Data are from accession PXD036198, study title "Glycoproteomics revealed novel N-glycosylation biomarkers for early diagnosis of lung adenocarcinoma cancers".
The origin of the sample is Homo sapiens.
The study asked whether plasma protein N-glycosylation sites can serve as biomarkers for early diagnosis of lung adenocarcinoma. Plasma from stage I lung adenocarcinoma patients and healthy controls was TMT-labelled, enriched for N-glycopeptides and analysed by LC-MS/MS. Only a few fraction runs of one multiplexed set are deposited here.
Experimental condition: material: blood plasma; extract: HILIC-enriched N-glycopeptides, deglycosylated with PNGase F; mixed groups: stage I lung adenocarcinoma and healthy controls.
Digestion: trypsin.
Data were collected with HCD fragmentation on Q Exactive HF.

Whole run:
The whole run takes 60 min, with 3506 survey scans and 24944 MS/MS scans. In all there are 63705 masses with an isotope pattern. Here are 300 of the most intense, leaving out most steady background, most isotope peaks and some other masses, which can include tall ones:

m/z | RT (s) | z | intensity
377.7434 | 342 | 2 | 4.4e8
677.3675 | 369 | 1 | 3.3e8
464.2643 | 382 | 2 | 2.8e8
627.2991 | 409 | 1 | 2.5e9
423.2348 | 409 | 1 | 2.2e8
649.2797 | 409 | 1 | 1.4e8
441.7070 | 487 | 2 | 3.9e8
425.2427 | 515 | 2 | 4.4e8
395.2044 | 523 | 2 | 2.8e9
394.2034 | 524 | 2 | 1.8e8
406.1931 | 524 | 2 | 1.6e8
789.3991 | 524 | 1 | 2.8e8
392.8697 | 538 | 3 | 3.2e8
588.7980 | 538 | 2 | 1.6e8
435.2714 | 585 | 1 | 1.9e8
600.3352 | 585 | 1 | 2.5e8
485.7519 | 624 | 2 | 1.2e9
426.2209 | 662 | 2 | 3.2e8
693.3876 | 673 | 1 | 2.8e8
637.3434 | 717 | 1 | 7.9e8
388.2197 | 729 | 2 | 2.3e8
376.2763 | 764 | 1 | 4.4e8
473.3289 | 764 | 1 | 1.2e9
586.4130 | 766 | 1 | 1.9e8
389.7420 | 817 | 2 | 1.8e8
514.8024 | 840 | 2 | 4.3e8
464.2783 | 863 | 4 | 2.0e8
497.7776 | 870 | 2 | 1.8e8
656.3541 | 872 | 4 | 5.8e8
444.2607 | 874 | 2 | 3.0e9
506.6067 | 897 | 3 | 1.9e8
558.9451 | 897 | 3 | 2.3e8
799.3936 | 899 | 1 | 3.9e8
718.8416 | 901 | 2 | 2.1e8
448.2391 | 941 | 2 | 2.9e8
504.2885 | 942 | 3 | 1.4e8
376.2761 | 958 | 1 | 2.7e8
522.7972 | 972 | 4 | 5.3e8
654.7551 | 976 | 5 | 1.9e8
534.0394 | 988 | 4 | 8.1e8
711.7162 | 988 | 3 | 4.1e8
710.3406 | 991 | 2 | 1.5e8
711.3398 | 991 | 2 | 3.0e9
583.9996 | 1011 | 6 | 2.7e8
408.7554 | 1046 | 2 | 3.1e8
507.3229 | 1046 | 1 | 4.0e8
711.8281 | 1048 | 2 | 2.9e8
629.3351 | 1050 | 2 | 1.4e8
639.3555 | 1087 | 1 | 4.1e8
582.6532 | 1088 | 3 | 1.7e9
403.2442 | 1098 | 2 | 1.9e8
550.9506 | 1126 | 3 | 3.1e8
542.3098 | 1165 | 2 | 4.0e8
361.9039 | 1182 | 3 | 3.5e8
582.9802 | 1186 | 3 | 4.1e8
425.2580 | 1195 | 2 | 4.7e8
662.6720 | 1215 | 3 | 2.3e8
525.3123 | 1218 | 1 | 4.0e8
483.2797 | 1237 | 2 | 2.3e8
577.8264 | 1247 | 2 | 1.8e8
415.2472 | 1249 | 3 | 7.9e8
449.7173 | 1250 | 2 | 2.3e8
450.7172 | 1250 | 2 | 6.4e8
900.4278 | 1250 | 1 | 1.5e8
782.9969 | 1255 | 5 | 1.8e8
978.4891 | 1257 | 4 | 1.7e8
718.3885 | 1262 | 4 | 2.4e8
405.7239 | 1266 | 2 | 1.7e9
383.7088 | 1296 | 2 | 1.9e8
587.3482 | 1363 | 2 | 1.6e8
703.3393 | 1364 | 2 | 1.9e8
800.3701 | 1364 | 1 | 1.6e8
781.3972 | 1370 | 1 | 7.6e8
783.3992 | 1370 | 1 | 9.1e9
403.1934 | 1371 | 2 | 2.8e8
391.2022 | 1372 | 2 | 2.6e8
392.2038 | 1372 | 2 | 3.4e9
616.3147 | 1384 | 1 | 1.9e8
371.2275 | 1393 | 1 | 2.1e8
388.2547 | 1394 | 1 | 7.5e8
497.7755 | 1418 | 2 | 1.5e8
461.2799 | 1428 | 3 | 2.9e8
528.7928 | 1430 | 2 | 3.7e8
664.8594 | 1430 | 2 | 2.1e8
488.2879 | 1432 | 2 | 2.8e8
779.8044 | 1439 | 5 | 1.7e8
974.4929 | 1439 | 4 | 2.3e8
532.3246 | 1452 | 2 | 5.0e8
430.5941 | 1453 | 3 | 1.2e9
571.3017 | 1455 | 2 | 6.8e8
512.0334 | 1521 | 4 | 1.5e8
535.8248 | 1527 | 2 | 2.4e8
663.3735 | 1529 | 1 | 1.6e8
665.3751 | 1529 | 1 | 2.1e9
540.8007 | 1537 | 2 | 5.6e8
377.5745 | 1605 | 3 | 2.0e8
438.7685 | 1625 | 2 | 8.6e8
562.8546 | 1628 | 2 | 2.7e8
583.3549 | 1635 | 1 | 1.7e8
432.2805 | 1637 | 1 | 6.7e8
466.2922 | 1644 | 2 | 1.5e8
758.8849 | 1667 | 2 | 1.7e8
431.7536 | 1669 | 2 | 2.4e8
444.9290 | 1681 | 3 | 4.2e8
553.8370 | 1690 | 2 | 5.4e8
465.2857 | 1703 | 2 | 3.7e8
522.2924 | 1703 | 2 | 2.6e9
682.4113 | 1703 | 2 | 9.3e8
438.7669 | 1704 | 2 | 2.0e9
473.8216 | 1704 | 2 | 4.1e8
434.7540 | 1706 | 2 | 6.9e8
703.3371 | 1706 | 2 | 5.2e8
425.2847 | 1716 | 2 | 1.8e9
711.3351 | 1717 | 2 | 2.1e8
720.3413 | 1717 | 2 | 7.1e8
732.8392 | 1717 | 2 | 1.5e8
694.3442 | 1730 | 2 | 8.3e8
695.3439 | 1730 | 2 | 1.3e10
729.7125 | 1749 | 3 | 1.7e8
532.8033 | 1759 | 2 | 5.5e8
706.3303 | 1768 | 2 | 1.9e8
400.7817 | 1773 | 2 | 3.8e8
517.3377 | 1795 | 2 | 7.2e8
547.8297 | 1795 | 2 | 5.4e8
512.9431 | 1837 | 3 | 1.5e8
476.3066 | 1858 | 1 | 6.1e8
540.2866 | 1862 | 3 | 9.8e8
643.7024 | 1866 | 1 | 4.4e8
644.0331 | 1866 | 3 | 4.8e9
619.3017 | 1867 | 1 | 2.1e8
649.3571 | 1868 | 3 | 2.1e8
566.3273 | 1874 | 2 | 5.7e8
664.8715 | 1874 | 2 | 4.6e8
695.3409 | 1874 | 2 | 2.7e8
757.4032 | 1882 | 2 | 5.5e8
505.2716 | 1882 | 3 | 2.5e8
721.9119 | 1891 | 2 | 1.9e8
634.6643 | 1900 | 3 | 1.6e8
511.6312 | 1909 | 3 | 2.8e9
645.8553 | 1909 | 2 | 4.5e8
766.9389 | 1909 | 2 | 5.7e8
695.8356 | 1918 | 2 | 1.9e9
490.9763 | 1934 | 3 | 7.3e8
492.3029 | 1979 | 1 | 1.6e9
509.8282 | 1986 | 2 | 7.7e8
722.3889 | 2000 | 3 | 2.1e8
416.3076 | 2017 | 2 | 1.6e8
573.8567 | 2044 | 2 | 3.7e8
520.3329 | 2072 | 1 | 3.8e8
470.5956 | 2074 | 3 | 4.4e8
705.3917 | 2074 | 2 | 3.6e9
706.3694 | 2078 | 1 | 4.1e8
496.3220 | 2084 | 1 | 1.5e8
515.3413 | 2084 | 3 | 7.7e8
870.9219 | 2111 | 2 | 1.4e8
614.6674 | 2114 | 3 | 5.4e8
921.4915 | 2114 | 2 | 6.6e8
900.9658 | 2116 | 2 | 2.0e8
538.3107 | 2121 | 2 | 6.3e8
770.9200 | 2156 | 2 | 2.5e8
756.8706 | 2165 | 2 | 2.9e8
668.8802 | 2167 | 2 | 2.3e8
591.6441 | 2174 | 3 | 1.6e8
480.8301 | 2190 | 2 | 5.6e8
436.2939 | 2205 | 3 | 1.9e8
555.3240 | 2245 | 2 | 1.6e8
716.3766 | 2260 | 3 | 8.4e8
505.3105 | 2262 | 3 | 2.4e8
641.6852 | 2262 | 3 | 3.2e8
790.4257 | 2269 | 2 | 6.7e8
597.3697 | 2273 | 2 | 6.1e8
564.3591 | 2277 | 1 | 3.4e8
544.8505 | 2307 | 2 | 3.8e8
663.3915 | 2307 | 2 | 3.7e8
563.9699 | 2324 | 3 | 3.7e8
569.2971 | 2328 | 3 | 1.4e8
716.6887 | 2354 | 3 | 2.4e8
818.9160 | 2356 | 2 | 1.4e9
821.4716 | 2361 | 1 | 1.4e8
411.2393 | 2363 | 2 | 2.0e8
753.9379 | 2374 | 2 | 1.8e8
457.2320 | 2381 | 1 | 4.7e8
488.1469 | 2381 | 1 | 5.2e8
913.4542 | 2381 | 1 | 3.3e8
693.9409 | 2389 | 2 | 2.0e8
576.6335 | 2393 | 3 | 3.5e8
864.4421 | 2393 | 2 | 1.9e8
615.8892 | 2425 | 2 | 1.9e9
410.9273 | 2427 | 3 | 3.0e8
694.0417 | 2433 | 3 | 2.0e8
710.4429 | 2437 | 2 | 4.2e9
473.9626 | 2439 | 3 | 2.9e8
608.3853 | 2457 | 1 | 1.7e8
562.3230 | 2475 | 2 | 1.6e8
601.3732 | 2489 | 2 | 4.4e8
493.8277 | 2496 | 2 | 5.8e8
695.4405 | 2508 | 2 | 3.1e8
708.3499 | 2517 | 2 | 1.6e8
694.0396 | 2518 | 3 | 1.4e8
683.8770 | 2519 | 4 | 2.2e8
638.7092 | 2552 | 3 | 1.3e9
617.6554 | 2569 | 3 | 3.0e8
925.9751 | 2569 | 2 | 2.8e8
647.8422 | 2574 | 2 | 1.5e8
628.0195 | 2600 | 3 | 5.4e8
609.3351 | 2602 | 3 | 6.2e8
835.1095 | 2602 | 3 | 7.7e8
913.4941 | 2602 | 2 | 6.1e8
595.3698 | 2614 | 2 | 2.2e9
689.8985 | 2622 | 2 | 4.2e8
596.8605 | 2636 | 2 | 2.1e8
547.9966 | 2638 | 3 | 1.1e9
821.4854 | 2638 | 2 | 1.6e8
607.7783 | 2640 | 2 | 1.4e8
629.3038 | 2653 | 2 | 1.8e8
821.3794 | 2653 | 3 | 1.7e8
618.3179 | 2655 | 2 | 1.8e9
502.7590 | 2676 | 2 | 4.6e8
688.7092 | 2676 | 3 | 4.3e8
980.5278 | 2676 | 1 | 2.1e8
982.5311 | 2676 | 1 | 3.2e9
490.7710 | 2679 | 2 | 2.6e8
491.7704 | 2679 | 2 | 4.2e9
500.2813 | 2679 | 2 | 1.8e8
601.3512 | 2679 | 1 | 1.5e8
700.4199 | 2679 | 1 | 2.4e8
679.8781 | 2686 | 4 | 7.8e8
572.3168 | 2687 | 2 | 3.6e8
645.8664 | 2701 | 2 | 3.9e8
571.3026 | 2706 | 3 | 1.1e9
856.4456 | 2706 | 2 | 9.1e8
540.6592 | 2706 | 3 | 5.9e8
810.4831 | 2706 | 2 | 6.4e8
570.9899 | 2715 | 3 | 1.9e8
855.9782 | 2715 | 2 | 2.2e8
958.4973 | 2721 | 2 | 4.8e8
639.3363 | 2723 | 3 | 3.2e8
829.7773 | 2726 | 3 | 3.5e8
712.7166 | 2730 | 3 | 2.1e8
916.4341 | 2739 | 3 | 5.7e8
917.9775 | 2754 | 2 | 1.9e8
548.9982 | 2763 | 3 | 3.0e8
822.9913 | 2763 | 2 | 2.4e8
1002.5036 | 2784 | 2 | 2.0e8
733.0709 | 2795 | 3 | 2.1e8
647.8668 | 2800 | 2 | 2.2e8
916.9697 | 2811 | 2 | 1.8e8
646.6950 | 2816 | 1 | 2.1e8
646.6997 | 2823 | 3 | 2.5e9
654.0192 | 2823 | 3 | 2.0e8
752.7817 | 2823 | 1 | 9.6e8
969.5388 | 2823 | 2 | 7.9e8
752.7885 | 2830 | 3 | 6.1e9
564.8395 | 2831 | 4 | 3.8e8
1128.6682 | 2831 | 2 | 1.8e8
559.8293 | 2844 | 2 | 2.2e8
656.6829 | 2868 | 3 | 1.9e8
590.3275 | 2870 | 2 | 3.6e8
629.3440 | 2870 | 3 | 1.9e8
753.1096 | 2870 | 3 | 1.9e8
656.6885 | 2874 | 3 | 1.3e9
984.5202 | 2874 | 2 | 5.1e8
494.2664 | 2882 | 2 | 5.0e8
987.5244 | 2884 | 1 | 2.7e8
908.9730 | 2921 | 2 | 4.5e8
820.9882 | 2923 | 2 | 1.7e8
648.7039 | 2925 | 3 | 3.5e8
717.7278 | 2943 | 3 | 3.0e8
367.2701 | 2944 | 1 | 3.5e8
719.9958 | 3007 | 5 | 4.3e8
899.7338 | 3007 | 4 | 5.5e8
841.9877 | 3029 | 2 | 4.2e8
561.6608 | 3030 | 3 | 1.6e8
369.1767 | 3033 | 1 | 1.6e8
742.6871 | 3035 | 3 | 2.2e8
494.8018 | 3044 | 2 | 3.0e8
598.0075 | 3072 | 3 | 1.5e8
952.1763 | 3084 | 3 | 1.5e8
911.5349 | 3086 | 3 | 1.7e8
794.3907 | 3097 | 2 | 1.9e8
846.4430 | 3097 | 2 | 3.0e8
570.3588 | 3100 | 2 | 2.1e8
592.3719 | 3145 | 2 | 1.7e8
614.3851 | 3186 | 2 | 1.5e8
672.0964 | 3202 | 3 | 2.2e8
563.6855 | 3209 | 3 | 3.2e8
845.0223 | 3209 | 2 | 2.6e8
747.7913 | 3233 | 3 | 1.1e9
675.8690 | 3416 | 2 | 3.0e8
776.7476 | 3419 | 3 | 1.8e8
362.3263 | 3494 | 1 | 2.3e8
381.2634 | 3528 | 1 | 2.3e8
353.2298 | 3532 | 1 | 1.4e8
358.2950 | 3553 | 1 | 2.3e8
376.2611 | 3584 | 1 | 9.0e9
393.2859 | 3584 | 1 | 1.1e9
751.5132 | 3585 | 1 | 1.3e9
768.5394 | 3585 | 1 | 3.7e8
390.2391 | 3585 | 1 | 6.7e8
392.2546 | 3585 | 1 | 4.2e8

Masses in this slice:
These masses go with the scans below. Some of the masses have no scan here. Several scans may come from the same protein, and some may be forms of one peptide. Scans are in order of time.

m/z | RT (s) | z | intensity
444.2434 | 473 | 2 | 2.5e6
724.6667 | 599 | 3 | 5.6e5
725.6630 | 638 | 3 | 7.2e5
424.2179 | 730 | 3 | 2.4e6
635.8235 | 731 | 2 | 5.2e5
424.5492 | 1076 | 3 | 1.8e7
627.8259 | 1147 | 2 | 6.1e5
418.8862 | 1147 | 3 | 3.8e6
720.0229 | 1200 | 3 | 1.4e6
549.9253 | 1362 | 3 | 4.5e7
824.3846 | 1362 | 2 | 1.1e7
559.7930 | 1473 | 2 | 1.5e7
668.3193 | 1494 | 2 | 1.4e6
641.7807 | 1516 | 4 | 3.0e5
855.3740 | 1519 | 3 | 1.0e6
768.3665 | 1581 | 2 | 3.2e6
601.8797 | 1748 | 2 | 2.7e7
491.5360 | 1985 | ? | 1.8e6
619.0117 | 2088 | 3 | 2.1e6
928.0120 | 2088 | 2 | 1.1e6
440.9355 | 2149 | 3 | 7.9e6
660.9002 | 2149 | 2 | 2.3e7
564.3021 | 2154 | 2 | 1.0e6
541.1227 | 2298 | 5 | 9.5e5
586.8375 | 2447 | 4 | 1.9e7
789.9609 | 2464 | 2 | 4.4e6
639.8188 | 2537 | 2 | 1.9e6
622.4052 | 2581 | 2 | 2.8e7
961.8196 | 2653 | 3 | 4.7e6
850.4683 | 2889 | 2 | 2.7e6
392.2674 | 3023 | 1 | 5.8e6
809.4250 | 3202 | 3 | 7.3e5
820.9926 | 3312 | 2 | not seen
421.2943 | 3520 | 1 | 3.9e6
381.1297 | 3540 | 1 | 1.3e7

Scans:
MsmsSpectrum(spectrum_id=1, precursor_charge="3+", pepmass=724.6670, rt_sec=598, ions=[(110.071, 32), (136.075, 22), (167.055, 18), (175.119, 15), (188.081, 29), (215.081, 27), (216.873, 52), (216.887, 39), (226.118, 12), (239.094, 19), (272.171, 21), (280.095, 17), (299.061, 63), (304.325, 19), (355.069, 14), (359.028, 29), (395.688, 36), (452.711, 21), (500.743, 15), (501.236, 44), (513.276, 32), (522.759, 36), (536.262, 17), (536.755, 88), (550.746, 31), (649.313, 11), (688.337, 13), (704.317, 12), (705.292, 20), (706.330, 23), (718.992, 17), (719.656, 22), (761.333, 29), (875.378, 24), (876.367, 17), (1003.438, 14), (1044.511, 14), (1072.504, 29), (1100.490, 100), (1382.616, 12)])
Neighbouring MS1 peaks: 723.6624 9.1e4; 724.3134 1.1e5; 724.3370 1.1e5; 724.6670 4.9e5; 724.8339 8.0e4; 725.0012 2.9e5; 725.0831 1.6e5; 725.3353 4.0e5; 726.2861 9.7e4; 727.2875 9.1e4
Candidate sequences:
1. (tmt)-REC(cam)DNPAPQNGGASC(cam)PGR (confidence 99%)
Interpreted peaks:
- y1, 175.119
- y7, 704.317
- y8, 761.333
- y9, 875.378
- y10, 1003.438
- y11, 1100.490
- y11++, 550.746
- y14, 1382.616
- b4++, 395.688
- b5++, 452.711
- b6++, 501.236
- b7, 1072.504
- b7++, 536.755
- b9++, 649.313
- b10++, 706.330
- a7, 1044.511
- precursor-NH3+++, 718.992
- internal PQ, 226.118

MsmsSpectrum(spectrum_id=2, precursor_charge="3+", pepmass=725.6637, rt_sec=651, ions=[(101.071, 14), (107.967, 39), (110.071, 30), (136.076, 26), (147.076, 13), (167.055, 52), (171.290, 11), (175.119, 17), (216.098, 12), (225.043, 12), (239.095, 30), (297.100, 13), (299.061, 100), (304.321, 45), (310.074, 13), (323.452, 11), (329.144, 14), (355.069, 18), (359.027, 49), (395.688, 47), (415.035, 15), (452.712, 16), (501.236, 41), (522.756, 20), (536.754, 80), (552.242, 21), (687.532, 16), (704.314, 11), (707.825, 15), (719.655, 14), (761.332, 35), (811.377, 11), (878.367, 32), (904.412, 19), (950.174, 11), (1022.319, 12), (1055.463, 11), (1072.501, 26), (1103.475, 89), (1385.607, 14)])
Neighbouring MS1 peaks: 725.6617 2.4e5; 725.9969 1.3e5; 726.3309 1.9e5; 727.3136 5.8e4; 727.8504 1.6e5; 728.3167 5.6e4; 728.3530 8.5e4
Candidate sequences:
1. (tmt)-REC(cam)DNPAPQN(deam)GGASC(cam)PGR as its M+2 isotope (confidence 85%)
Interpreted peaks:
- y1, 175.119
- y7, 704.314
- y8, 761.332
- b4++, 395.688
- b5, 904.412
- b5++, 452.712
- b6++, 501.236
- b7, 1072.501
- b7++, 536.754
- internal GAS, 216.098
- immonium Q, 101.071

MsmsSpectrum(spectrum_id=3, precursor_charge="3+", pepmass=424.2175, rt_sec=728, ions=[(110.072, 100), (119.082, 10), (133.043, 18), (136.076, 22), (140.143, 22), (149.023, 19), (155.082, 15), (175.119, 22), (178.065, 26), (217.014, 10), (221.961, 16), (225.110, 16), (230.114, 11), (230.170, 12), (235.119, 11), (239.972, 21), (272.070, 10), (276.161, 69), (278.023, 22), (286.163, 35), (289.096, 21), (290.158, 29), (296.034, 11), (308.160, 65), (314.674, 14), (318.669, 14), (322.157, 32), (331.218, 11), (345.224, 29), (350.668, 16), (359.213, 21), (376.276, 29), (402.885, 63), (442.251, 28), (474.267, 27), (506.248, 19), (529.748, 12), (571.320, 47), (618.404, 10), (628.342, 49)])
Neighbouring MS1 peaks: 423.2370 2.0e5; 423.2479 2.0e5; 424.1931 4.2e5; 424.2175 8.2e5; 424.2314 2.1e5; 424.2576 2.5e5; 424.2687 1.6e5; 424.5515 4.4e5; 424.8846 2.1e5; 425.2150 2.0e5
Candidate sequences:
1. (tmt)-EM(ox)HGPEGLR (confidence 99%)
Interpreted peaks:
- y1, 175.119
- y3, 345.224
- y4, 474.267
- y5, 571.320
- y5++, 286.163
- y6, 628.342
- y6++, 314.674
- b1, 359.213
- b2, 506.248
- b3++, 322.157
- b4++, 350.668
- b2-CH4SO, 442.251
- a1, 331.218
- precursor-CH4SO+++, 402.885
- internal GP, 155.082
- immonium H, 110.072
- tag ion, 230.170

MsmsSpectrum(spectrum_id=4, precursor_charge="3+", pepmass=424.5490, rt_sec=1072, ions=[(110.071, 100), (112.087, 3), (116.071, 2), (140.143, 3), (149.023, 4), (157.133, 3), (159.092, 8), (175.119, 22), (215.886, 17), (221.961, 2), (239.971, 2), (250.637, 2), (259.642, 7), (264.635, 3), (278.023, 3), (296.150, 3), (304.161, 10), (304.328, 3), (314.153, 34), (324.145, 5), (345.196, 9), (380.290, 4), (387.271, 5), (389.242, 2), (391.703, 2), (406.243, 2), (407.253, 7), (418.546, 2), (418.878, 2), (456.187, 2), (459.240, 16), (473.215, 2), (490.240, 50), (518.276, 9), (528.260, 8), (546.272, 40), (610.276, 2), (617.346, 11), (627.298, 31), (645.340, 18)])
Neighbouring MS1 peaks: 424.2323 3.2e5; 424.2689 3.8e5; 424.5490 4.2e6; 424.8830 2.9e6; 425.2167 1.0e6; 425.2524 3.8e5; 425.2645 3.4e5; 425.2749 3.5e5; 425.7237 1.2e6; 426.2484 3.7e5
Candidate sequences:
1. (tmt)-DNSVHWER (confidence 99%)
Interpreted peaks:
- y1, 175.119
- y2, 304.161
- y3, 490.240
- y4, 627.298
- y4++, 314.153
- b1, 345.196
- b2, 459.240
- b3, 546.272
- b4, 645.340
- b5++, 391.703
- y3-NH3, 473.215
- y4-NH3, 610.276
- b3-H2O, 528.260
- a3, 518.276
- a4, 617.346
- precursor-H2O+++, 418.546
- precursor-NH3+++, 418.878
- internal HW-CO, 296.150
- internal HW, 324.145
- immonium H, 110.071
- immonium R-NH3, 112.087
- immonium W, 159.092

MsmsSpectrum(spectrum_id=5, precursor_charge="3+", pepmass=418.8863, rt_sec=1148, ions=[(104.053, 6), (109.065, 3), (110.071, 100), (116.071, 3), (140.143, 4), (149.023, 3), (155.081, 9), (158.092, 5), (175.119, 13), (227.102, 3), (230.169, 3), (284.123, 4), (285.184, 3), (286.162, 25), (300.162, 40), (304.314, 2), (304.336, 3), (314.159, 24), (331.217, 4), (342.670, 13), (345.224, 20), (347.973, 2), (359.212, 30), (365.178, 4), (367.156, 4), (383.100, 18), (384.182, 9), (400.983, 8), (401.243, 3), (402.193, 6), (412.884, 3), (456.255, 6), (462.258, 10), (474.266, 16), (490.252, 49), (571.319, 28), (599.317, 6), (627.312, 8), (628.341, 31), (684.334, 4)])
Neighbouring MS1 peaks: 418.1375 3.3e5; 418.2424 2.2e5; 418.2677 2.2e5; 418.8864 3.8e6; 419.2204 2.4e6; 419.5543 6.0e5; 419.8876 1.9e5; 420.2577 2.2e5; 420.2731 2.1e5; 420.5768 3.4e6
Compared with scan 3, this peptide measures about 15.99 Da lighter. Recurring here: scan 3's b1, y1, y3, y4, y5, y5++ and y6. Moved by the same mass, divided by the ion's charge: scan 3's b2 to 490.252, b3++ to 314.159, b4++ to 342.670.
Candidate sequences:
1. (tmt)-EMHGPEGLR (confidence 99%)
Interpreted peaks:
- y1, 175.119
- y3, 345.224
- y4, 474.266
- y5, 571.319
- y5++, 286.162
- y6, 628.341
- b1, 359.212
- b2, 490.252
- b3, 627.312
- b3++, 314.159
- b4, 684.334
- b4++, 342.670
- y1-NH3, 158.092
- y4-H2O, 456.255
- a1, 331.217
- a2, 462.258
- a3, 599.317
- precursor-H2O+++, 412.884
- internal GP, 155.081
- internal PE, 227.102
- internal GPE, 284.123
- immonium M, 104.053
- immonium H, 110.071
- tag ion, 230.169

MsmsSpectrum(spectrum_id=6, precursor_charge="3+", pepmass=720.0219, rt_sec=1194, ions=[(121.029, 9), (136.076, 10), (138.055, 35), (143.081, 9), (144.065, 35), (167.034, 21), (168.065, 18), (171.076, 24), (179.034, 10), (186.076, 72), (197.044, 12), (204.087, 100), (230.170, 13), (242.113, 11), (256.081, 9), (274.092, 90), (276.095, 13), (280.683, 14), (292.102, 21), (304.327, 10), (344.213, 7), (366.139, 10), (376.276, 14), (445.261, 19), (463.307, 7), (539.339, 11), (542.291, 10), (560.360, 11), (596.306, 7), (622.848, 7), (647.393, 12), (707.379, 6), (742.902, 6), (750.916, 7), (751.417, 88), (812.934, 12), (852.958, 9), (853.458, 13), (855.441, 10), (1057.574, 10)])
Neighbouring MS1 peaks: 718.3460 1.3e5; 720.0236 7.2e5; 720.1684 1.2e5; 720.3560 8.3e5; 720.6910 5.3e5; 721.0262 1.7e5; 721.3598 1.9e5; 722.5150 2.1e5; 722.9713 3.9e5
Candidate sequences:
1. (tmt)-NTPPTDSPSK(tmt) and O-linked sugar of composition HexNAc1Hex1NeuAc1 (+656.228 Da), position not fixed by the fragments (confidence 90%)
Interpreted peaks:
- y1, 376.276
- y2, 463.307
- y3, 560.360
- y3++, 280.683
- y4, 647.393
- y8, 1057.574
- b1, 344.213
- b2, 445.261
- b6, 855.441
- ox HexNAc fragment, 138.055
- ox HexNAc fragment, 144.065
- ox HexNAc-2H2O, 168.065
- ox HexNAc-H2O, 186.076
- ox HexNAc, 204.087
- ox NeuAc-H2O, 274.092
- ox NeuAc, 292.102
- ox HexHexNAc, 366.139
- Y0++, 751.417
- Y1++, 852.958
- tag ion, 230.170
- Y1++ isotope, 853.458

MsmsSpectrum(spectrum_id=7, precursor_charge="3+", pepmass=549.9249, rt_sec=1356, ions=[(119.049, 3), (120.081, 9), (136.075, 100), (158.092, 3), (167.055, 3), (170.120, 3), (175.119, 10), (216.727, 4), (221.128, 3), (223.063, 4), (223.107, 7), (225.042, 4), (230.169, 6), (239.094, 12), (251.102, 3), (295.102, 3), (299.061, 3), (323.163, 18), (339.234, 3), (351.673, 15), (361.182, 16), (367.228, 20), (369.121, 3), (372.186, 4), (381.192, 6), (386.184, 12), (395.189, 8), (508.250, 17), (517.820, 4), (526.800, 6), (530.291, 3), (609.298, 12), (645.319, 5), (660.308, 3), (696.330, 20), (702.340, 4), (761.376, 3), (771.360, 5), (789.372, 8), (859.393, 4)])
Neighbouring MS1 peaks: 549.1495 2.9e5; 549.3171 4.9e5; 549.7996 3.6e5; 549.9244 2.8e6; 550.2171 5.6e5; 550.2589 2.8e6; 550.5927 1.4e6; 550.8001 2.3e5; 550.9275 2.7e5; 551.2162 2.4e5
Candidate sequences:
1. (tmt)-HYDGSYSTFGER (confidence 99%)
Interpreted peaks:
- y1, 175.119
- y3, 361.182
- y4, 508.250
- y5, 609.298
- y6, 696.330
- y7, 859.393
- b1, 367.228
- b2, 530.291
- b3, 645.319
- b3++, 323.163
- b4, 702.340
- b4++, 351.673
- b5, 789.372
- b5++, 395.189
- y1-NH3, 158.092
- b5-H2O, 771.360
- b5-H2O++, 386.184
- a1, 339.234
- a5, 761.376
- internal SY-CO, 223.107
- internal SY, 251.102
- immonium F, 120.081
- immonium Y, 136.075
- tag ion, 230.169

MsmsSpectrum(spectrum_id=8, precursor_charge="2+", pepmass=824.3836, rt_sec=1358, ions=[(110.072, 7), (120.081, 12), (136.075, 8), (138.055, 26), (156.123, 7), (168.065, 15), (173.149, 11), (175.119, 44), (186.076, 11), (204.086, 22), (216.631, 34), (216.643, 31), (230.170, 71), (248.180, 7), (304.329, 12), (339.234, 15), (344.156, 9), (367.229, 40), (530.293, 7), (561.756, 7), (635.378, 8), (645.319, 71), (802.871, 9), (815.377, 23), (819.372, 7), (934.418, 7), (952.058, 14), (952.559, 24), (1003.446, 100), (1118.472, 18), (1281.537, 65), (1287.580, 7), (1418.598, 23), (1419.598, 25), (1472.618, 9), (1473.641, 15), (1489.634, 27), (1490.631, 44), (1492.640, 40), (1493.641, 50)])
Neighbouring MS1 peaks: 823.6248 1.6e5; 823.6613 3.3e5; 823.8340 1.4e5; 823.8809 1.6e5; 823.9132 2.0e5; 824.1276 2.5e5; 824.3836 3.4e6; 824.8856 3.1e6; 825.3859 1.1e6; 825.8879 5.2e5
Same neutral mass as scan 7, at another charge and at about the same time. The peaks in common include that scan's b1, b2, b3 and y1.
Candidate sequences:
1. (tmt)-HYDGSYSTFGER (confidence 90%)
Interpreted peaks:
- y1, 175.119
- y9, 1003.446
- y10, 1118.472
- y11, 1281.537
- b1, 367.229
- b2, 530.293
- b3, 645.319
- b9, 1287.580
- b11, 1473.641
- y3-NH3, 344.156
- b6-H2O, 934.418
- b8-H2O++, 561.756
- a1, 339.234
- precursor-H2O++, 815.377
- immonium H, 110.072
- immonium F, 120.081
- immonium Y, 136.075
- tag ion, 230.170

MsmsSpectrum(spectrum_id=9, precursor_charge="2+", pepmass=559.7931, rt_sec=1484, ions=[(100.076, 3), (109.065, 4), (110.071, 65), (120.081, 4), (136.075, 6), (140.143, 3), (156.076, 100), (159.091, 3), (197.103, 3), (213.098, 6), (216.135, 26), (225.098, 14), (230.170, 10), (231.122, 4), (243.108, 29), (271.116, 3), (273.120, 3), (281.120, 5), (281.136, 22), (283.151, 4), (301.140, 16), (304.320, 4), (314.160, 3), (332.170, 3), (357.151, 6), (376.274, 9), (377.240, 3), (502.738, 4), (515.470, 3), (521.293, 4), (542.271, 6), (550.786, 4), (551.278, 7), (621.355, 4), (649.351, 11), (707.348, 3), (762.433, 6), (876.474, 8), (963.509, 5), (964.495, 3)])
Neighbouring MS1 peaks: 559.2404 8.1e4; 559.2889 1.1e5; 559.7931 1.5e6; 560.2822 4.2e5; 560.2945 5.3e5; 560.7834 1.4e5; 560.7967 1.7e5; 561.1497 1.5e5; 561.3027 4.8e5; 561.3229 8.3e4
Candidate sequences:
1. (tmt)-FSGQLNSH (confidence 99%)
Interpreted peaks:
- y1, 156.076
- y2, 243.108
- y3, 357.151
- b1, 377.240
- b3, 521.293
- b4, 649.351
- b5, 762.433
- b6, 876.474
- b7, 963.509
- y2-H2O, 225.098
- a4, 621.355
- precursor-H2O++, 550.786
- precursor-NH3++, 551.278
- internal SGQ, 273.120
- immonium H, 110.071
- immonium F, 120.081
- tag ion, 230.170

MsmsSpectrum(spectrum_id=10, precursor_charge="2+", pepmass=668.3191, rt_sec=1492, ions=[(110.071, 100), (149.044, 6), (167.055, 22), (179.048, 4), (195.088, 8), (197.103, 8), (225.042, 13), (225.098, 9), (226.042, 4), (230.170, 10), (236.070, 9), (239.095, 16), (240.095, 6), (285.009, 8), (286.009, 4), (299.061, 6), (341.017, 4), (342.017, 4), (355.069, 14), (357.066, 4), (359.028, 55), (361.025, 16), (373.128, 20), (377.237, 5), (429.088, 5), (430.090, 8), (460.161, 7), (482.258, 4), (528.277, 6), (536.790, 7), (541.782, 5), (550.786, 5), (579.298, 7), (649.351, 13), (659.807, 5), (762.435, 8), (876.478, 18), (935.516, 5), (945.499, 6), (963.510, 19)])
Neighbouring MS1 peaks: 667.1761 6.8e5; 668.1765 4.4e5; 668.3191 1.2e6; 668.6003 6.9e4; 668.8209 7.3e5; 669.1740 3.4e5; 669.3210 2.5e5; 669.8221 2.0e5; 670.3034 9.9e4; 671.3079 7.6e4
Relative to scan 9, the neutral mass is about 217.05 Da heavier. Recurring here: that scan's b1, b4, b5, b6 and b7. Moved by the same mass: that scan's y1 to 373.128 (y3 here), y2 to 460.161 (y4 here).
Candidate sequences:
1. (tmt)-FSGQLNSHGC(cam) (confidence 99%)
Interpreted peaks:
- y1, 179.048
- y2, 236.070
- y3, 373.128
- y4, 460.161
- b1, 377.237
- b4, 649.351
- b5, 762.435
- b6, 876.478
- b7, 963.510
- b8++, 550.786
- b9++, 579.298
- b7-H2O, 945.499
- b8-H2O++, 541.782
- a7, 935.516
- precursor-NH3++, 659.807
- internal HG, 195.088
- internal SH-CO, 197.103
- internal SH, 225.098
- immonium H, 110.071
- tag ion, 230.170

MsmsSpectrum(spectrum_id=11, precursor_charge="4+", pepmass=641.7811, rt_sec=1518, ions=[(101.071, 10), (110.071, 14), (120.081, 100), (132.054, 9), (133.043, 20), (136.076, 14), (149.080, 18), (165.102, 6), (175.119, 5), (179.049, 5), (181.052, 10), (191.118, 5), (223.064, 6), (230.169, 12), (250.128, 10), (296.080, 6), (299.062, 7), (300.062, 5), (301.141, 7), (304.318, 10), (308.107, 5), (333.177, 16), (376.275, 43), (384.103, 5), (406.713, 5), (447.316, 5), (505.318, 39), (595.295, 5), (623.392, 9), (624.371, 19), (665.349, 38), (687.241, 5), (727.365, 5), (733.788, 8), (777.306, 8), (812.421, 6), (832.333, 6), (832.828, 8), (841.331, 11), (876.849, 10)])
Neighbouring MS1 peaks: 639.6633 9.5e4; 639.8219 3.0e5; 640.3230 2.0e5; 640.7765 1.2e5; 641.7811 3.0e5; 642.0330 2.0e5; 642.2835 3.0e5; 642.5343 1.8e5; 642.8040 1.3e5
Candidate sequences:
1. (tmt)-YSDASDC(cam)HGEDSQAFC(cam)EK(tmt) (confidence 90%)
Interpreted peaks:
- y1, 376.275
- y2, 505.318
- y3, 665.349
- y3++, 333.177
- y4, 812.421
- y4++, 406.713
- b3, 595.295
- b11++, 733.788
- b12++, 777.306
- b13++, 841.331
- b14++, 876.849
- b13-H2O++, 832.333
- b13-NH3++, 832.828
- internal FC(cam), 308.107
- immonium Q, 101.071
- immonium H, 110.071
- immonium F, 120.081
- immonium C(cam), 133.043
- immonium Y, 136.076
- tag ion, 230.169

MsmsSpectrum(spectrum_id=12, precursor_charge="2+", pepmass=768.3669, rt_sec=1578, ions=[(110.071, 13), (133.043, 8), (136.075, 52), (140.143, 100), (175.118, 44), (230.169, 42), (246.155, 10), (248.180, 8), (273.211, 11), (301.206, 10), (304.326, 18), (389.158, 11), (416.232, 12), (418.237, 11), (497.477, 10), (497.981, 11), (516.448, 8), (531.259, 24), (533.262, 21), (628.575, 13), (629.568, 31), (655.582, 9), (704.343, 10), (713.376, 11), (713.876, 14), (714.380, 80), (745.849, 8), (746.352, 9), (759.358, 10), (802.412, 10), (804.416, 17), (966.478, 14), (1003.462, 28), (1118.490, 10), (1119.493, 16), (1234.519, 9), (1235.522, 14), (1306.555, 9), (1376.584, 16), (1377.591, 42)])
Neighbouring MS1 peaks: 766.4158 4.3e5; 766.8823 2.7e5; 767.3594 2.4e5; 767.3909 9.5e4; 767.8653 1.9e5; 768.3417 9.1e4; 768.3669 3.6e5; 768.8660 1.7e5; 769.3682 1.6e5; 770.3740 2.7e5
Candidate sequences:
1. (tmt)-AQDSATYYC(cam)AR as its M+1 isotope (confidence 40%)
2. (tmt)-ADQSATYYC(cam)AR as its M+1 isotope (confidence 10%)
Two adjacent residues could be the other way round.
Interpreted peaks, taking the likeliest candidate:
- y1, 175.118
- y2, 246.155
- y10, 1234.519
- b1, 301.206
- b7, 966.478
- y3-NH3, 389.158
- a1, 273.211
- immonium C(cam), 133.043
- immonium Y, 136.075
- tag ion, 230.169
- y10 isotope, 1235.522

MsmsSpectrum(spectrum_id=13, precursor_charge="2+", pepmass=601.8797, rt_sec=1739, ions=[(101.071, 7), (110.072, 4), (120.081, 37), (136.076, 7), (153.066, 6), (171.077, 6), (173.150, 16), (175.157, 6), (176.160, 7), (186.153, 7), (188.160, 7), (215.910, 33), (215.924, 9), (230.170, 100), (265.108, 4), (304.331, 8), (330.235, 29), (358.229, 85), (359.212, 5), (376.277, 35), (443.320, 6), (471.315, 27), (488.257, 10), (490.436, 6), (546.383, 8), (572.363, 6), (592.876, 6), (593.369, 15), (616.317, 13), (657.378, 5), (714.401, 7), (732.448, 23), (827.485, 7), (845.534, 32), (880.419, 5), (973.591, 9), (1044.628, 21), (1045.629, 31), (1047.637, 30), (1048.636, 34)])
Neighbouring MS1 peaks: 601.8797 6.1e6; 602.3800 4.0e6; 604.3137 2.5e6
Candidate sequences:
1. (tmt)-QLEGGLK(tmt) (confidence 95%)
Interpreted peaks:
- y1, 376.277
- y3, 546.383
- y5, 732.448
- y6, 845.534
- b1, 358.229
- b2, 471.315
- b4, 657.378
- b5, 714.401
- b6, 827.485
- a1, 330.235
- a2, 443.320
- a3, 572.363
- precursor-H2O++, 592.876
- precursor-NH3++, 593.369
- immonium Q, 101.071
- tag ion, 230.170

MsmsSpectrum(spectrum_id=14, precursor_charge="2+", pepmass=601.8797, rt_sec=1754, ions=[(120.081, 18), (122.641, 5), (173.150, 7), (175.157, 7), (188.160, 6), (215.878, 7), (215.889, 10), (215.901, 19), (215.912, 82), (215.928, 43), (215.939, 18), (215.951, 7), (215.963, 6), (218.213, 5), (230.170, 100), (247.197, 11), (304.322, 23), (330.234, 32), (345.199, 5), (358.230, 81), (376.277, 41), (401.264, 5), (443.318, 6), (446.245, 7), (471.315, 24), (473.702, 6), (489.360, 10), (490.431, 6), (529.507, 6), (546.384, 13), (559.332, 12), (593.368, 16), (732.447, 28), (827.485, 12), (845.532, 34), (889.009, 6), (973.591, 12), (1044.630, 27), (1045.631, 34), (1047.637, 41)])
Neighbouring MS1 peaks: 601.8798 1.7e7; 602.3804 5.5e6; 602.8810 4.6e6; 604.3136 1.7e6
The same precursor as scan 13 and at about the same time. Shared peaks include that scan's b1, b2, b6, y1, y3, y5 and y6.
Candidate sequences:
1. (tmt)-QLEGGLK(tmt) (confidence 98%)
Interpreted peaks:
- y1, 376.277
- y2, 489.360
- y3, 546.384
- y5, 732.447
- y6, 845.532
- b1, 358.230
- b2, 471.315
- b6, 827.485
- a1, 330.234
- a2, 443.318
- precursor-NH3++, 593.368
- tag ion, 230.170

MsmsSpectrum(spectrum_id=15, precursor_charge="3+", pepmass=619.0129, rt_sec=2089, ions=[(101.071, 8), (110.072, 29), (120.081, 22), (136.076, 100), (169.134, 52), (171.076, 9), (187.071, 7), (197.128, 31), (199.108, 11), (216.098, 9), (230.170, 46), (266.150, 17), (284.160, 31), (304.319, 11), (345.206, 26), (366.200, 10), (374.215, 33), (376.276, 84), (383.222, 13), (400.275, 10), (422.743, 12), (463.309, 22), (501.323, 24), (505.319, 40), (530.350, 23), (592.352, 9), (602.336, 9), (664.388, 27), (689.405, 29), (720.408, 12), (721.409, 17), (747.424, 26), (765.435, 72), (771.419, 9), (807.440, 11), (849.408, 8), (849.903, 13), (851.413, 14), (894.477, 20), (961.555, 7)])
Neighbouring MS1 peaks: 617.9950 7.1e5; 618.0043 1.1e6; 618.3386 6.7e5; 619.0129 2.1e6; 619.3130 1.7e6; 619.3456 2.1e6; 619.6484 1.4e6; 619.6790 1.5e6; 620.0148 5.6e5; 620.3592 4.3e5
Candidate sequences:
1. (tmt)-GITYTPVSSTNEK(tmt) (confidence 99%)
Interpreted peaks:
- y1, 376.276
- y2, 505.319
- y4, 720.408
- y5, 807.440
- y6, 894.477
- b2, 400.275
- b3, 501.323
- b4, 664.388
- b5, 765.435
- b7, 961.555
- y3-NH3, 602.336
- b5-H2O, 747.424
- internal PV-CO, 169.134
- internal PV, 197.128
- internal TP, 199.108
- internal TN, 216.098
- internal PVS-H2O, 266.150
- internal PVS, 284.160
- immonium Y, 136.076
- tag ion, 230.170

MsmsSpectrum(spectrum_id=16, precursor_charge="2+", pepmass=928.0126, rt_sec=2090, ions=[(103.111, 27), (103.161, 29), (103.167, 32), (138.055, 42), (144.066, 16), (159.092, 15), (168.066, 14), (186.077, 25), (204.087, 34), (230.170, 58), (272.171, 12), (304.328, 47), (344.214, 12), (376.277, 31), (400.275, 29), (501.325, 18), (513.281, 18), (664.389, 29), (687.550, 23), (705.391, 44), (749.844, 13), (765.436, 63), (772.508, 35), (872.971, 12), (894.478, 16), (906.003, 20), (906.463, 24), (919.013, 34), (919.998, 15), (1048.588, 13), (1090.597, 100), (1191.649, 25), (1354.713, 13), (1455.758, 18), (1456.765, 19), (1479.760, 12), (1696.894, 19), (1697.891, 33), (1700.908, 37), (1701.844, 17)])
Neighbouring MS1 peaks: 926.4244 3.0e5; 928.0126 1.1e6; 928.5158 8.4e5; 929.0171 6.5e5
Same neutral mass as scan 15, in a different charge state and at about the same time. The peaks in common include scan 15's b2, b3, b4, b5, y1 and y6.
Candidate sequences:
1. (tmt)-GITYTPVSSTNEK(tmt) (confidence 99%)
Interpreted peaks:
- y1, 376.277
- y6, 894.478
- y8, 1090.597
- y9, 1191.649
- y10, 1354.713
- y11, 1455.758
- b2, 400.275
- b3, 501.325
- b4, 664.389
- b5, 765.436
- b8, 1048.588
- b12, 1479.760
- precursor-H2O++, 919.013
- tag ion, 230.170
- y11 isotope, 1456.765

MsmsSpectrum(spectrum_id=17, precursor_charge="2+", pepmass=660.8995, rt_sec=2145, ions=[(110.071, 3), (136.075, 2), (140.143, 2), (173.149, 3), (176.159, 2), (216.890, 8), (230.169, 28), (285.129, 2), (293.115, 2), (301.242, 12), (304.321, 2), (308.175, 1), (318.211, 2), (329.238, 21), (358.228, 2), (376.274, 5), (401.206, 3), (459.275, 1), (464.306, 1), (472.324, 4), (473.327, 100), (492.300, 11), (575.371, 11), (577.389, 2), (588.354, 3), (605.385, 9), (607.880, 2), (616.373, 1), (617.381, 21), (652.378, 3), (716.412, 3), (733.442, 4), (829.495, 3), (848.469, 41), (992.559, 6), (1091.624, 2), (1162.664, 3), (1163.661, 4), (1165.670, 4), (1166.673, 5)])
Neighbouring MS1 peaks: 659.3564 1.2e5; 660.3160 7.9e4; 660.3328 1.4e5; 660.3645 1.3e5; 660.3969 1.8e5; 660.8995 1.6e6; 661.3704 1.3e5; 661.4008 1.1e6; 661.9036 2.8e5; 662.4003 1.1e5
Candidate sequences:
1. (tmt)-VYIQDPK(tmt) (confidence 99%)
Interpreted peaks:
- y1, 376.274
- y2, 473.327
- y3, 588.354
- y4, 716.412
- y5, 829.495
- y6, 992.559
- b1, 329.238
- b2, 492.300
- b3, 605.385
- b4, 733.442
- b5, 848.469
- a1, 301.242
- a2, 464.306
- a3, 577.389
- immonium Y, 136.075
- tag ion, 230.169

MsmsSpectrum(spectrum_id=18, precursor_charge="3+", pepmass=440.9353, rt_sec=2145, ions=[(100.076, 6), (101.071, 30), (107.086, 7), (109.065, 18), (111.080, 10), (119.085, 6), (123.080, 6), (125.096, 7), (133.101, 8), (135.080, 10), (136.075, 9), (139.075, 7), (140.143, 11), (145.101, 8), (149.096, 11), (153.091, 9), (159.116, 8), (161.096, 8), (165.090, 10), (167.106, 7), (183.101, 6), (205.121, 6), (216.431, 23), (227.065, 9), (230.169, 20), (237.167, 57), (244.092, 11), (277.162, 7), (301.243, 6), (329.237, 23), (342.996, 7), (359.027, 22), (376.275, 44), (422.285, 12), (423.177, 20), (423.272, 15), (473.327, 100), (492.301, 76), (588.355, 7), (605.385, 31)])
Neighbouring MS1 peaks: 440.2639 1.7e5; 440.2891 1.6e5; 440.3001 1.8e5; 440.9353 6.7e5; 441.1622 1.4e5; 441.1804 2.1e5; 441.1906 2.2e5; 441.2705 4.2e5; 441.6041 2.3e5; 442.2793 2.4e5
The same neutral mass as scan 17, at another charge and at about the same time. Shared peaks include scan 17's b1, b2, b3, y1, y2 and y3.
Candidate sequences:
1. (tmt)-VYIQDPK(tmt) (confidence 99%)
Interpreted peaks:
- y1, 376.275
- y2, 473.327
- y2++, 237.167
- y3, 588.355
- b1, 329.237
- b2, 492.301
- b3, 605.385
- a1, 301.243
- internal QD, 244.092
- immonium Q, 101.071
- immonium Y, 136.075
- tag ion, 230.169

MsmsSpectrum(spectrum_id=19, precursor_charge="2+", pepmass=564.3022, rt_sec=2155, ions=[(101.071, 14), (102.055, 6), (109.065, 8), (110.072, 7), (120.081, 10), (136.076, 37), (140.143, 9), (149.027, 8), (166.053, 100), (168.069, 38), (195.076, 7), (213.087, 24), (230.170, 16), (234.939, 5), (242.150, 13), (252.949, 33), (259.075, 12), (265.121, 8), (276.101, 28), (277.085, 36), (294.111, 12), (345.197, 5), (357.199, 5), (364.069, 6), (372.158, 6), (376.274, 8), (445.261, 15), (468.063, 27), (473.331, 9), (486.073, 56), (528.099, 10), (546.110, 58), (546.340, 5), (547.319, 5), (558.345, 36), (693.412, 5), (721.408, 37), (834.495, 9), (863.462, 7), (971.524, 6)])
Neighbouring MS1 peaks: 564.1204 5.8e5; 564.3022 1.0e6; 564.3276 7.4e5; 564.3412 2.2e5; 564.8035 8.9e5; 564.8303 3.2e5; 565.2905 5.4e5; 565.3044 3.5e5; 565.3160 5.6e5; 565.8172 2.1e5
Candidate sequences:
1. (tmt)-NTLYLQM(ox) (confidence 99%)
Interpreted peaks:
- y1, 166.053
- y2, 294.111
- b2, 445.261
- b3, 558.345
- b4, 721.408
- b5, 834.495
- y1-CH4SO, 102.055
- y2-H2O, 276.101
- y2-NH3, 277.085
- a4, 693.412
- immonium Q, 101.071
- immonium Y, 136.076
- tag ion, 230.170

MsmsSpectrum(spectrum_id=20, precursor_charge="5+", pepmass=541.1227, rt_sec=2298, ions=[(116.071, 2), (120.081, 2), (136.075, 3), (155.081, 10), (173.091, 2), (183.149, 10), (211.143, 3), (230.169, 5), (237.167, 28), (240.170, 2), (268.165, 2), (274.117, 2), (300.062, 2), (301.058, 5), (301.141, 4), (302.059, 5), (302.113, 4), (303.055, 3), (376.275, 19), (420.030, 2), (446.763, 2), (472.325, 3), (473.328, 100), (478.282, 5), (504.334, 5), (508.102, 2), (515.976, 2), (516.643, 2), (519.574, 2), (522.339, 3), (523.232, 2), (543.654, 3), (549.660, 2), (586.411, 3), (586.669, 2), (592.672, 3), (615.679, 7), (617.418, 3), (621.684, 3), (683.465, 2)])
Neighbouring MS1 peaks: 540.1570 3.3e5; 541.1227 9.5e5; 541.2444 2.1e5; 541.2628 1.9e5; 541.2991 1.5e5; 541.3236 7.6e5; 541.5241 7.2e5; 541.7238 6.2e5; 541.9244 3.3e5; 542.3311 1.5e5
Candidate sequences:
1. (tmt)-K(tmt)LHIN(deam)HNNLTESVGPLPK(tmt) as its M+2 isotope (confidence 15%)
2. (tmt)-K(tmt)LHINHN(deam)NLTESVGPLPK(tmt) as its M+2 isotope (confidence 15%)
3. (tmt)-K(tmt)LHINHNN(deam)LTESVGPLPK(tmt) as its M+2 isotope (confidence 10%)
Interpreted peaks, taking the likeliest candidate:
- y1, 376.275
- y2, 473.328
- y2++, 237.167
- y3, 586.411
- y4, 683.465
- internal GP, 155.081
- internal PL-CO, 183.149
- internal PL, 211.143
- internal GPL, 268.165
- tag ion, 230.169

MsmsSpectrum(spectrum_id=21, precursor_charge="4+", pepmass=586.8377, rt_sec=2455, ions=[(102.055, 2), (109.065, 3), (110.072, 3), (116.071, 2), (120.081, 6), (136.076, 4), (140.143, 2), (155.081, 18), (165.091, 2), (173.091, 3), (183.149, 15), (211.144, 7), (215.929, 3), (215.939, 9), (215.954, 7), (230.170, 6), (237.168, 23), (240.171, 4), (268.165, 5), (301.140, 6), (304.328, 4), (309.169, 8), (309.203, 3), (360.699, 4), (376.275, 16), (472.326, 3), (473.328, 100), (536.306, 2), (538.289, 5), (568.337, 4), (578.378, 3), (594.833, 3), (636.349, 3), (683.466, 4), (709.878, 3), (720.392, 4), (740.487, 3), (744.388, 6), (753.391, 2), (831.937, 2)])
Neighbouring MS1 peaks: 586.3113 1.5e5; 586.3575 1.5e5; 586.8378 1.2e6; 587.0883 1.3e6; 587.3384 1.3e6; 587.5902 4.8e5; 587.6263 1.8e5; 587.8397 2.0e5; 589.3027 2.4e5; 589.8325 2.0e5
Candidate sequences:
1. (tmt)-LHINHN(deam)NLTESVGPLPK(tmt) as its M+2 isotope (confidence 15%)
2. (tmt)-LHIN(deam)HNNLTESVGPLPK(tmt) as its M+2 isotope (confidence 15%)
3. (tmt)-LHINHNN(deam)LTESVGPLPK(tmt) as its M+2 isotope (confidence 10%)
4. (tmt)-RC(cam)RLTPLPHEDGPLPK(tmt) (confidence 5%)
Interpreted peaks, taking the likeliest candidate:
- y1, 376.275
- y2, 473.328
- y2++, 237.168
- y4, 683.466
- y5, 740.487
- internal GP, 155.081
- internal PL-CO, 183.149
- internal PL, 211.144
- internal GPL, 268.165
- immonium E, 102.055
- immonium H, 110.072
- tag ion, 230.170

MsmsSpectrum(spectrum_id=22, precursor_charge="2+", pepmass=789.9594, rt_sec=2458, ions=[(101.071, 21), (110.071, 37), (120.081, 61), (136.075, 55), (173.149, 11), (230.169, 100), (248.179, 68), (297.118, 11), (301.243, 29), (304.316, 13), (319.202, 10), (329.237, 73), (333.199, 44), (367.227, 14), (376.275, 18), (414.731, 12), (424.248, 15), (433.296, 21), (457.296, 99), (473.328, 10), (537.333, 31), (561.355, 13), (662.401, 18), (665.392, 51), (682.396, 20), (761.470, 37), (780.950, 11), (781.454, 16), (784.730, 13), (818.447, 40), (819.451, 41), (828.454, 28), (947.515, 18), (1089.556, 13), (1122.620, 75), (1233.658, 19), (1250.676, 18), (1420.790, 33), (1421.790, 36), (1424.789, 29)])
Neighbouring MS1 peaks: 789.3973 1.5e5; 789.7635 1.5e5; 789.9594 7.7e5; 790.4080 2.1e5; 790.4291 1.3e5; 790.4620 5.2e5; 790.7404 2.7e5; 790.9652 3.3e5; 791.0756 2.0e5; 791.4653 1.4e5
Candidate sequences: none found

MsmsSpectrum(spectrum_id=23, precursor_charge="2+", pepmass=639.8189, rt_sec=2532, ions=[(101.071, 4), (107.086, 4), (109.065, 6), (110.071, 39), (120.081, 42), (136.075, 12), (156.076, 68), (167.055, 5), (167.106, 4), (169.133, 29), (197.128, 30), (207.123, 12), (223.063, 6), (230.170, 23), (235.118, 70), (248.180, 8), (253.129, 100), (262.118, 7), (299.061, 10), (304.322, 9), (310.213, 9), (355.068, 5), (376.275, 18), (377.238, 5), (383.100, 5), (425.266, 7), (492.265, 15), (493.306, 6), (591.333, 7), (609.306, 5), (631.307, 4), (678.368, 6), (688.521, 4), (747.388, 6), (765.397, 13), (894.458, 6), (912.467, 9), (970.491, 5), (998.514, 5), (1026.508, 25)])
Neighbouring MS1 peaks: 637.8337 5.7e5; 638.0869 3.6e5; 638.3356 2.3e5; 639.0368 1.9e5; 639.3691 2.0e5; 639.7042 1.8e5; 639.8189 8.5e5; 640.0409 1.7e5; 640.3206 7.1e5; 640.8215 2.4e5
Candidate sequences:
1. (tmt)-FDVSSFNPH (confidence 99%)
Interpreted peaks:
- y1, 156.076
- y2, 253.129
- b1, 377.238
- b2, 492.265
- b3, 591.333
- b4, 678.368
- b5, 765.397
- b6, 912.467
- b7, 1026.508
- y2-H2O, 235.118
- b5-H2O, 747.388
- b6-H2O, 894.458
- a7, 998.514
- precursor-NH3++, 631.307
- internal FN, 262.118
- immonium H, 110.071
- immonium F, 120.081
- tag ion, 230.170

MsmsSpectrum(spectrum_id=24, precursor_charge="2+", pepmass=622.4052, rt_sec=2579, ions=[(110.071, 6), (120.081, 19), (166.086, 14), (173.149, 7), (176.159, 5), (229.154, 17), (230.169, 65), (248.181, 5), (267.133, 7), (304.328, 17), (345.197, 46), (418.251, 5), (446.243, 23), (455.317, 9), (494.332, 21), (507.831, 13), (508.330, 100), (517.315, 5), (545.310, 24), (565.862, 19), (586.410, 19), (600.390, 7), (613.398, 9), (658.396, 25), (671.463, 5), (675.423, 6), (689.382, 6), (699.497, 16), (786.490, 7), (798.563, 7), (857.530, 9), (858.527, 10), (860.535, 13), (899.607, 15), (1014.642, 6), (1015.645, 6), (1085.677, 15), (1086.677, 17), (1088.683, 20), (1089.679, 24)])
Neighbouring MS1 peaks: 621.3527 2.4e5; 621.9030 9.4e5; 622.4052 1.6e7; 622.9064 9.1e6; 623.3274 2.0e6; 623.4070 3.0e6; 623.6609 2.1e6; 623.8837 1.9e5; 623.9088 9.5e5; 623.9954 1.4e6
Candidate sequences:
1. (tmt)-DTVIK(tmt)PL (confidence 98%)
Interpreted peaks:
- y2, 229.154
- y3, 586.410
- y4, 699.497
- y5, 798.563
- y6, 899.607
- b1, 345.197
- b2, 446.243
- b3, 545.310
- b4, 658.396
- b5, 1015.645
- b5++, 508.330
- a2, 418.251
- a3, 517.315
- precursor-H2O++, 613.398
- internal K(tmt)P, 455.317
- internal TVIK(tmt), 671.463
- tag ion, 230.169

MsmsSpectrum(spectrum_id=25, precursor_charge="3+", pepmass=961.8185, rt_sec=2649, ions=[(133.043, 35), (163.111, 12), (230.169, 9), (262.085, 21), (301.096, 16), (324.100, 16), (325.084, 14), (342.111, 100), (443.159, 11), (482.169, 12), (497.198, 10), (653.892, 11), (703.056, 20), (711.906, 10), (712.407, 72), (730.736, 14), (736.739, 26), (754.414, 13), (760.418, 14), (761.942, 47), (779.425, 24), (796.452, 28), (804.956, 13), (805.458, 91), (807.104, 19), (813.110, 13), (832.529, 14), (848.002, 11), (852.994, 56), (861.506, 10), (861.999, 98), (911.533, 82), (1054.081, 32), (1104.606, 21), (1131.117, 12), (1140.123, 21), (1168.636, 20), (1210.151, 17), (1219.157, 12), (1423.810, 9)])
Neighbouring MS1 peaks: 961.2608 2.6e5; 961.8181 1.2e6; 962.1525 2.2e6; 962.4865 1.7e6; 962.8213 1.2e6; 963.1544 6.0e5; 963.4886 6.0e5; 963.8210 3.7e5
Candidate sequences:
1. (tmt)-STGK(tmt)PTLYNVSLIM(ox)SDTASTC(cam)Y (confidence 60%)
Interpreted peaks:
- y2, 342.111
- y3, 443.159
- b4, 832.529
- b8++, 653.892
- y2-H2O, 324.100
- b18-H2O++, 1168.636
- immonium C(cam), 133.043
- tag ion, 230.169

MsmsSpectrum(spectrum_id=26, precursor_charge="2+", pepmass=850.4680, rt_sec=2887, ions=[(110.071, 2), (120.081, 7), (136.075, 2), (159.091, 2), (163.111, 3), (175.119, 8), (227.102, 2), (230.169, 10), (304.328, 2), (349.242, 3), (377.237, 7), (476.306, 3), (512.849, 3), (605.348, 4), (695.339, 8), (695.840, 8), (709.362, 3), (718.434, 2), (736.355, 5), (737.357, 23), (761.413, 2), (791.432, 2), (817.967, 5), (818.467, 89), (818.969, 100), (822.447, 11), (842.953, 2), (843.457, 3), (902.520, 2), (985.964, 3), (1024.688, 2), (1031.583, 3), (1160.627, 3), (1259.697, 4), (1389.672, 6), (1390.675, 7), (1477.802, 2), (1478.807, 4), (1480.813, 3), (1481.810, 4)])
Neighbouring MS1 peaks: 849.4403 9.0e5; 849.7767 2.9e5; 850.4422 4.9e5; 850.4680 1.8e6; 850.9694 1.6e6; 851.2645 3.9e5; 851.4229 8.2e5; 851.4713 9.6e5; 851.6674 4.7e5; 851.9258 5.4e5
Candidate sequences:
1. (tmt)-FVELTM(ox)PYSVIR (confidence 65%)
Interpreted peaks:
- y1, 175.119
- b1, 377.237
- b2, 476.306
- b3, 605.348
- b4, 718.434
- y9-CH4SO, 1031.583
- y10-CH4SO, 1160.627
- y11-CH4SO, 1259.697
- b6-CH4SO, 902.520
- a1, 349.242
- precursor-CH4SO++, 818.467
- immonium F, 120.081
- immonium Y, 136.075
- tag ion, 230.169
- precursor-CH4SO++ isotope, 818.969

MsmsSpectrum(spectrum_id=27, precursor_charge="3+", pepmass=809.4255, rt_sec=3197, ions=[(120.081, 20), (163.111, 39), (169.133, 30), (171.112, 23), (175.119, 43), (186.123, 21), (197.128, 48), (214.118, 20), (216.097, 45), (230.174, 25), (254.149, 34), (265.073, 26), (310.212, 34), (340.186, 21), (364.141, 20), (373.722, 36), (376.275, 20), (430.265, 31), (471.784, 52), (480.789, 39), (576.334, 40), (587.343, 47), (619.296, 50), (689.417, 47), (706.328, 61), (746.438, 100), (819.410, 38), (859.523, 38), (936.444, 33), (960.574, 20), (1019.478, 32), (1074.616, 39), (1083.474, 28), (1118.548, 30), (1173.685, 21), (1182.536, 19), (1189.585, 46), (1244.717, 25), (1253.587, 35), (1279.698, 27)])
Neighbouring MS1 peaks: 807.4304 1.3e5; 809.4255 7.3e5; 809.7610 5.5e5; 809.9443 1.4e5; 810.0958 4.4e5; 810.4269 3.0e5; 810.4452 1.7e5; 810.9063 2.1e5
Candidate sequences:
1. (tmt)-AGAFLGLTNVAVM(ox)N(deam)LSGNC(cam)LR as its M+2 isotope (confidence 85%)
Interpreted peaks:
- y1, 175.119
- y5, 619.296
- y6, 706.328
- y7, 819.410
- b4, 576.334
- b5, 689.417
- b6, 746.438
- b7, 859.523
- b8, 960.574
- b9, 1074.616
- b10, 1173.685
- b11, 1244.717
- immonium F, 120.081

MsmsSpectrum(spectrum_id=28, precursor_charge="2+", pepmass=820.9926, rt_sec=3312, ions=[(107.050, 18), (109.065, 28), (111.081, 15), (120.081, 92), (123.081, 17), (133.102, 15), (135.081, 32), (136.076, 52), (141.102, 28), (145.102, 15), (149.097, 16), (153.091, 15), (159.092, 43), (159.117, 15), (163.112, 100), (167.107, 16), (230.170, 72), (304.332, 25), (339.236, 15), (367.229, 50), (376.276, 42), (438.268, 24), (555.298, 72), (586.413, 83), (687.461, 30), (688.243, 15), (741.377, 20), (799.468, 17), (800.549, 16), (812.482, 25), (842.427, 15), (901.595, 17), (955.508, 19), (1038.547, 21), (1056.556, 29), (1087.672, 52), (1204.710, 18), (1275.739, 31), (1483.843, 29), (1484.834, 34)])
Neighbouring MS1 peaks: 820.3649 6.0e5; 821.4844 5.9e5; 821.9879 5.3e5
Candidate sequences:
1. (tmt)-HANWTLTPLK(tmt) as its M+2 isotope (confidence 98%)
Interpreted peaks:
- y1, 376.276
- y3, 586.413
- y4, 687.461
- y5, 800.549
- y6, 901.595
- y7, 1087.672
- b1, 367.229
- b2, 438.268
- a1, 339.236
- immonium W, 159.092
- tag ion, 230.170

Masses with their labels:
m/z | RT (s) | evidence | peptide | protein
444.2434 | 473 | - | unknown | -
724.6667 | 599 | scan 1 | (tmt)-REC(cam)DNPAPQNGGASC(cam)PGR | C8A
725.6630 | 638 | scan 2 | (tmt)-REC(cam)DNPAPQN(deam)GGASC(cam)PGR as its M+2 isotope | C8A
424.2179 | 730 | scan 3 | (tmt)-EM(ox)HGPEGLR | A2M
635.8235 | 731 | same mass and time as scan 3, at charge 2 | (tmt)-EM(ox)HGPEGLR | A2M
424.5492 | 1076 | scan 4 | (tmt)-DNSVHWER | A2M
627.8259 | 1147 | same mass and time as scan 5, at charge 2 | (tmt)-EMHGPEGLR | A2M
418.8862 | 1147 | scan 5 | (tmt)-EMHGPEGLR | A2M
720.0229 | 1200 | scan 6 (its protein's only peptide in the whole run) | (tmt)-NTPPTDSPSK(tmt) + O-linked sugar of composition HexNAc1Hex1NeuAc1 (+656.228 Da) (site open) | FETUB (rests on one peptide)
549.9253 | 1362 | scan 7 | (tmt)-HYDGSYSTFGER | A2M
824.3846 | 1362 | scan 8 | (tmt)-HYDGSYSTFGER | A2M
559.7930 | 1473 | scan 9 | (tmt)-FSGQLNSH | A2M
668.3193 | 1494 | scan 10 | (tmt)-FSGQLNSHGC(cam) | A2M
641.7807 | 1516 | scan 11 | (tmt)-YSDASDC(cam)HGEDSQAFC(cam)EK(tmt) | A2M
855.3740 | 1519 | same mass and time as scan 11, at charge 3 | (tmt)-YSDASDC(cam)HGEDSQAFC(cam)EK(tmt) | A2M
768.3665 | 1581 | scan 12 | (tmt)-AQDSATYYC(cam)AR as its M+1 isotope (only a guess) | -
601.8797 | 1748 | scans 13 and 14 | (tmt)-QLEGGLK(tmt) | A2M
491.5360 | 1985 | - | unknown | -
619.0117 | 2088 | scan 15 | (tmt)-GITYTPVSSTNEK(tmt) | A2M
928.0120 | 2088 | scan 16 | (tmt)-GITYTPVSSTNEK(tmt) | A2M
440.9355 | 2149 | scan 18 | (tmt)-VYIQDPK(tmt) | A2M
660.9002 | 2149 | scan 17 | (tmt)-VYIQDPK(tmt) | A2M
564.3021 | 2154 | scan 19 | (tmt)-NTLYLQM(ox) | IGHV3-30-5 (or a close relative)
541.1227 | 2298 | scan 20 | (tmt)-K(tmt)LHIN(deam)HNNLTESVGPLPK(tmt) as its M+2 isotope (only a guess) | LUM, if the peptide is right
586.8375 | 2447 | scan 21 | (tmt)-LHINHN(deam)NLTESVGPLPK(tmt) as its M+2 isotope (only a guess) | LUM, if the peptide is right
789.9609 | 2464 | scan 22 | unknown | -
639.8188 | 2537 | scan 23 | (tmt)-FDVSSFNPH | PON1
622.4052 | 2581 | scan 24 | (tmt)-DTVIK(tmt)PL | A2M
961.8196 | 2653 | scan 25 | (tmt)-STGK(tmt)PTLYNVSLIM(ox)SDTASTC(cam)Y (uncertain) | -
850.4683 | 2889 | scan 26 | (tmt)-FVELTM(ox)PYSVIR (uncertain) | A2M (or a close relative), if the peptide is right
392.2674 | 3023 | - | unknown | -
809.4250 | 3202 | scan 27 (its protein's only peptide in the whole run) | (tmt)-AGAFLGLTNVAVM(ox)N(deam)LSGNC(cam)LR as its M+2 isotope | IGFALS (rests on one peptide)
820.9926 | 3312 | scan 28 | (tmt)-HANWTLTPLK(tmt) as its M+2 isotope | PON1
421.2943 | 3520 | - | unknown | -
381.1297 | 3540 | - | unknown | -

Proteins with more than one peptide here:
- Scans 3, 4, 5, 7, 8, 9, 10, 11, 13, 14, 15, 16, 17, 18 and 24: 10 peptides of Alpha-2-macroglobulin (A2M, P01023). These scans cover residues 165-171, 182-188, 272-299, 652-664, 696-704, 897-903, 1020-1031 and 1178-1185 of its 1474 residues. Scan 26 may belong here too.
- Scans 23 and 28: 2 peptides of Serum paraoxonase/arylesterase 1 (PON1, P27169). These scans cover residues 107-115 and 251-260 of its 355 residues.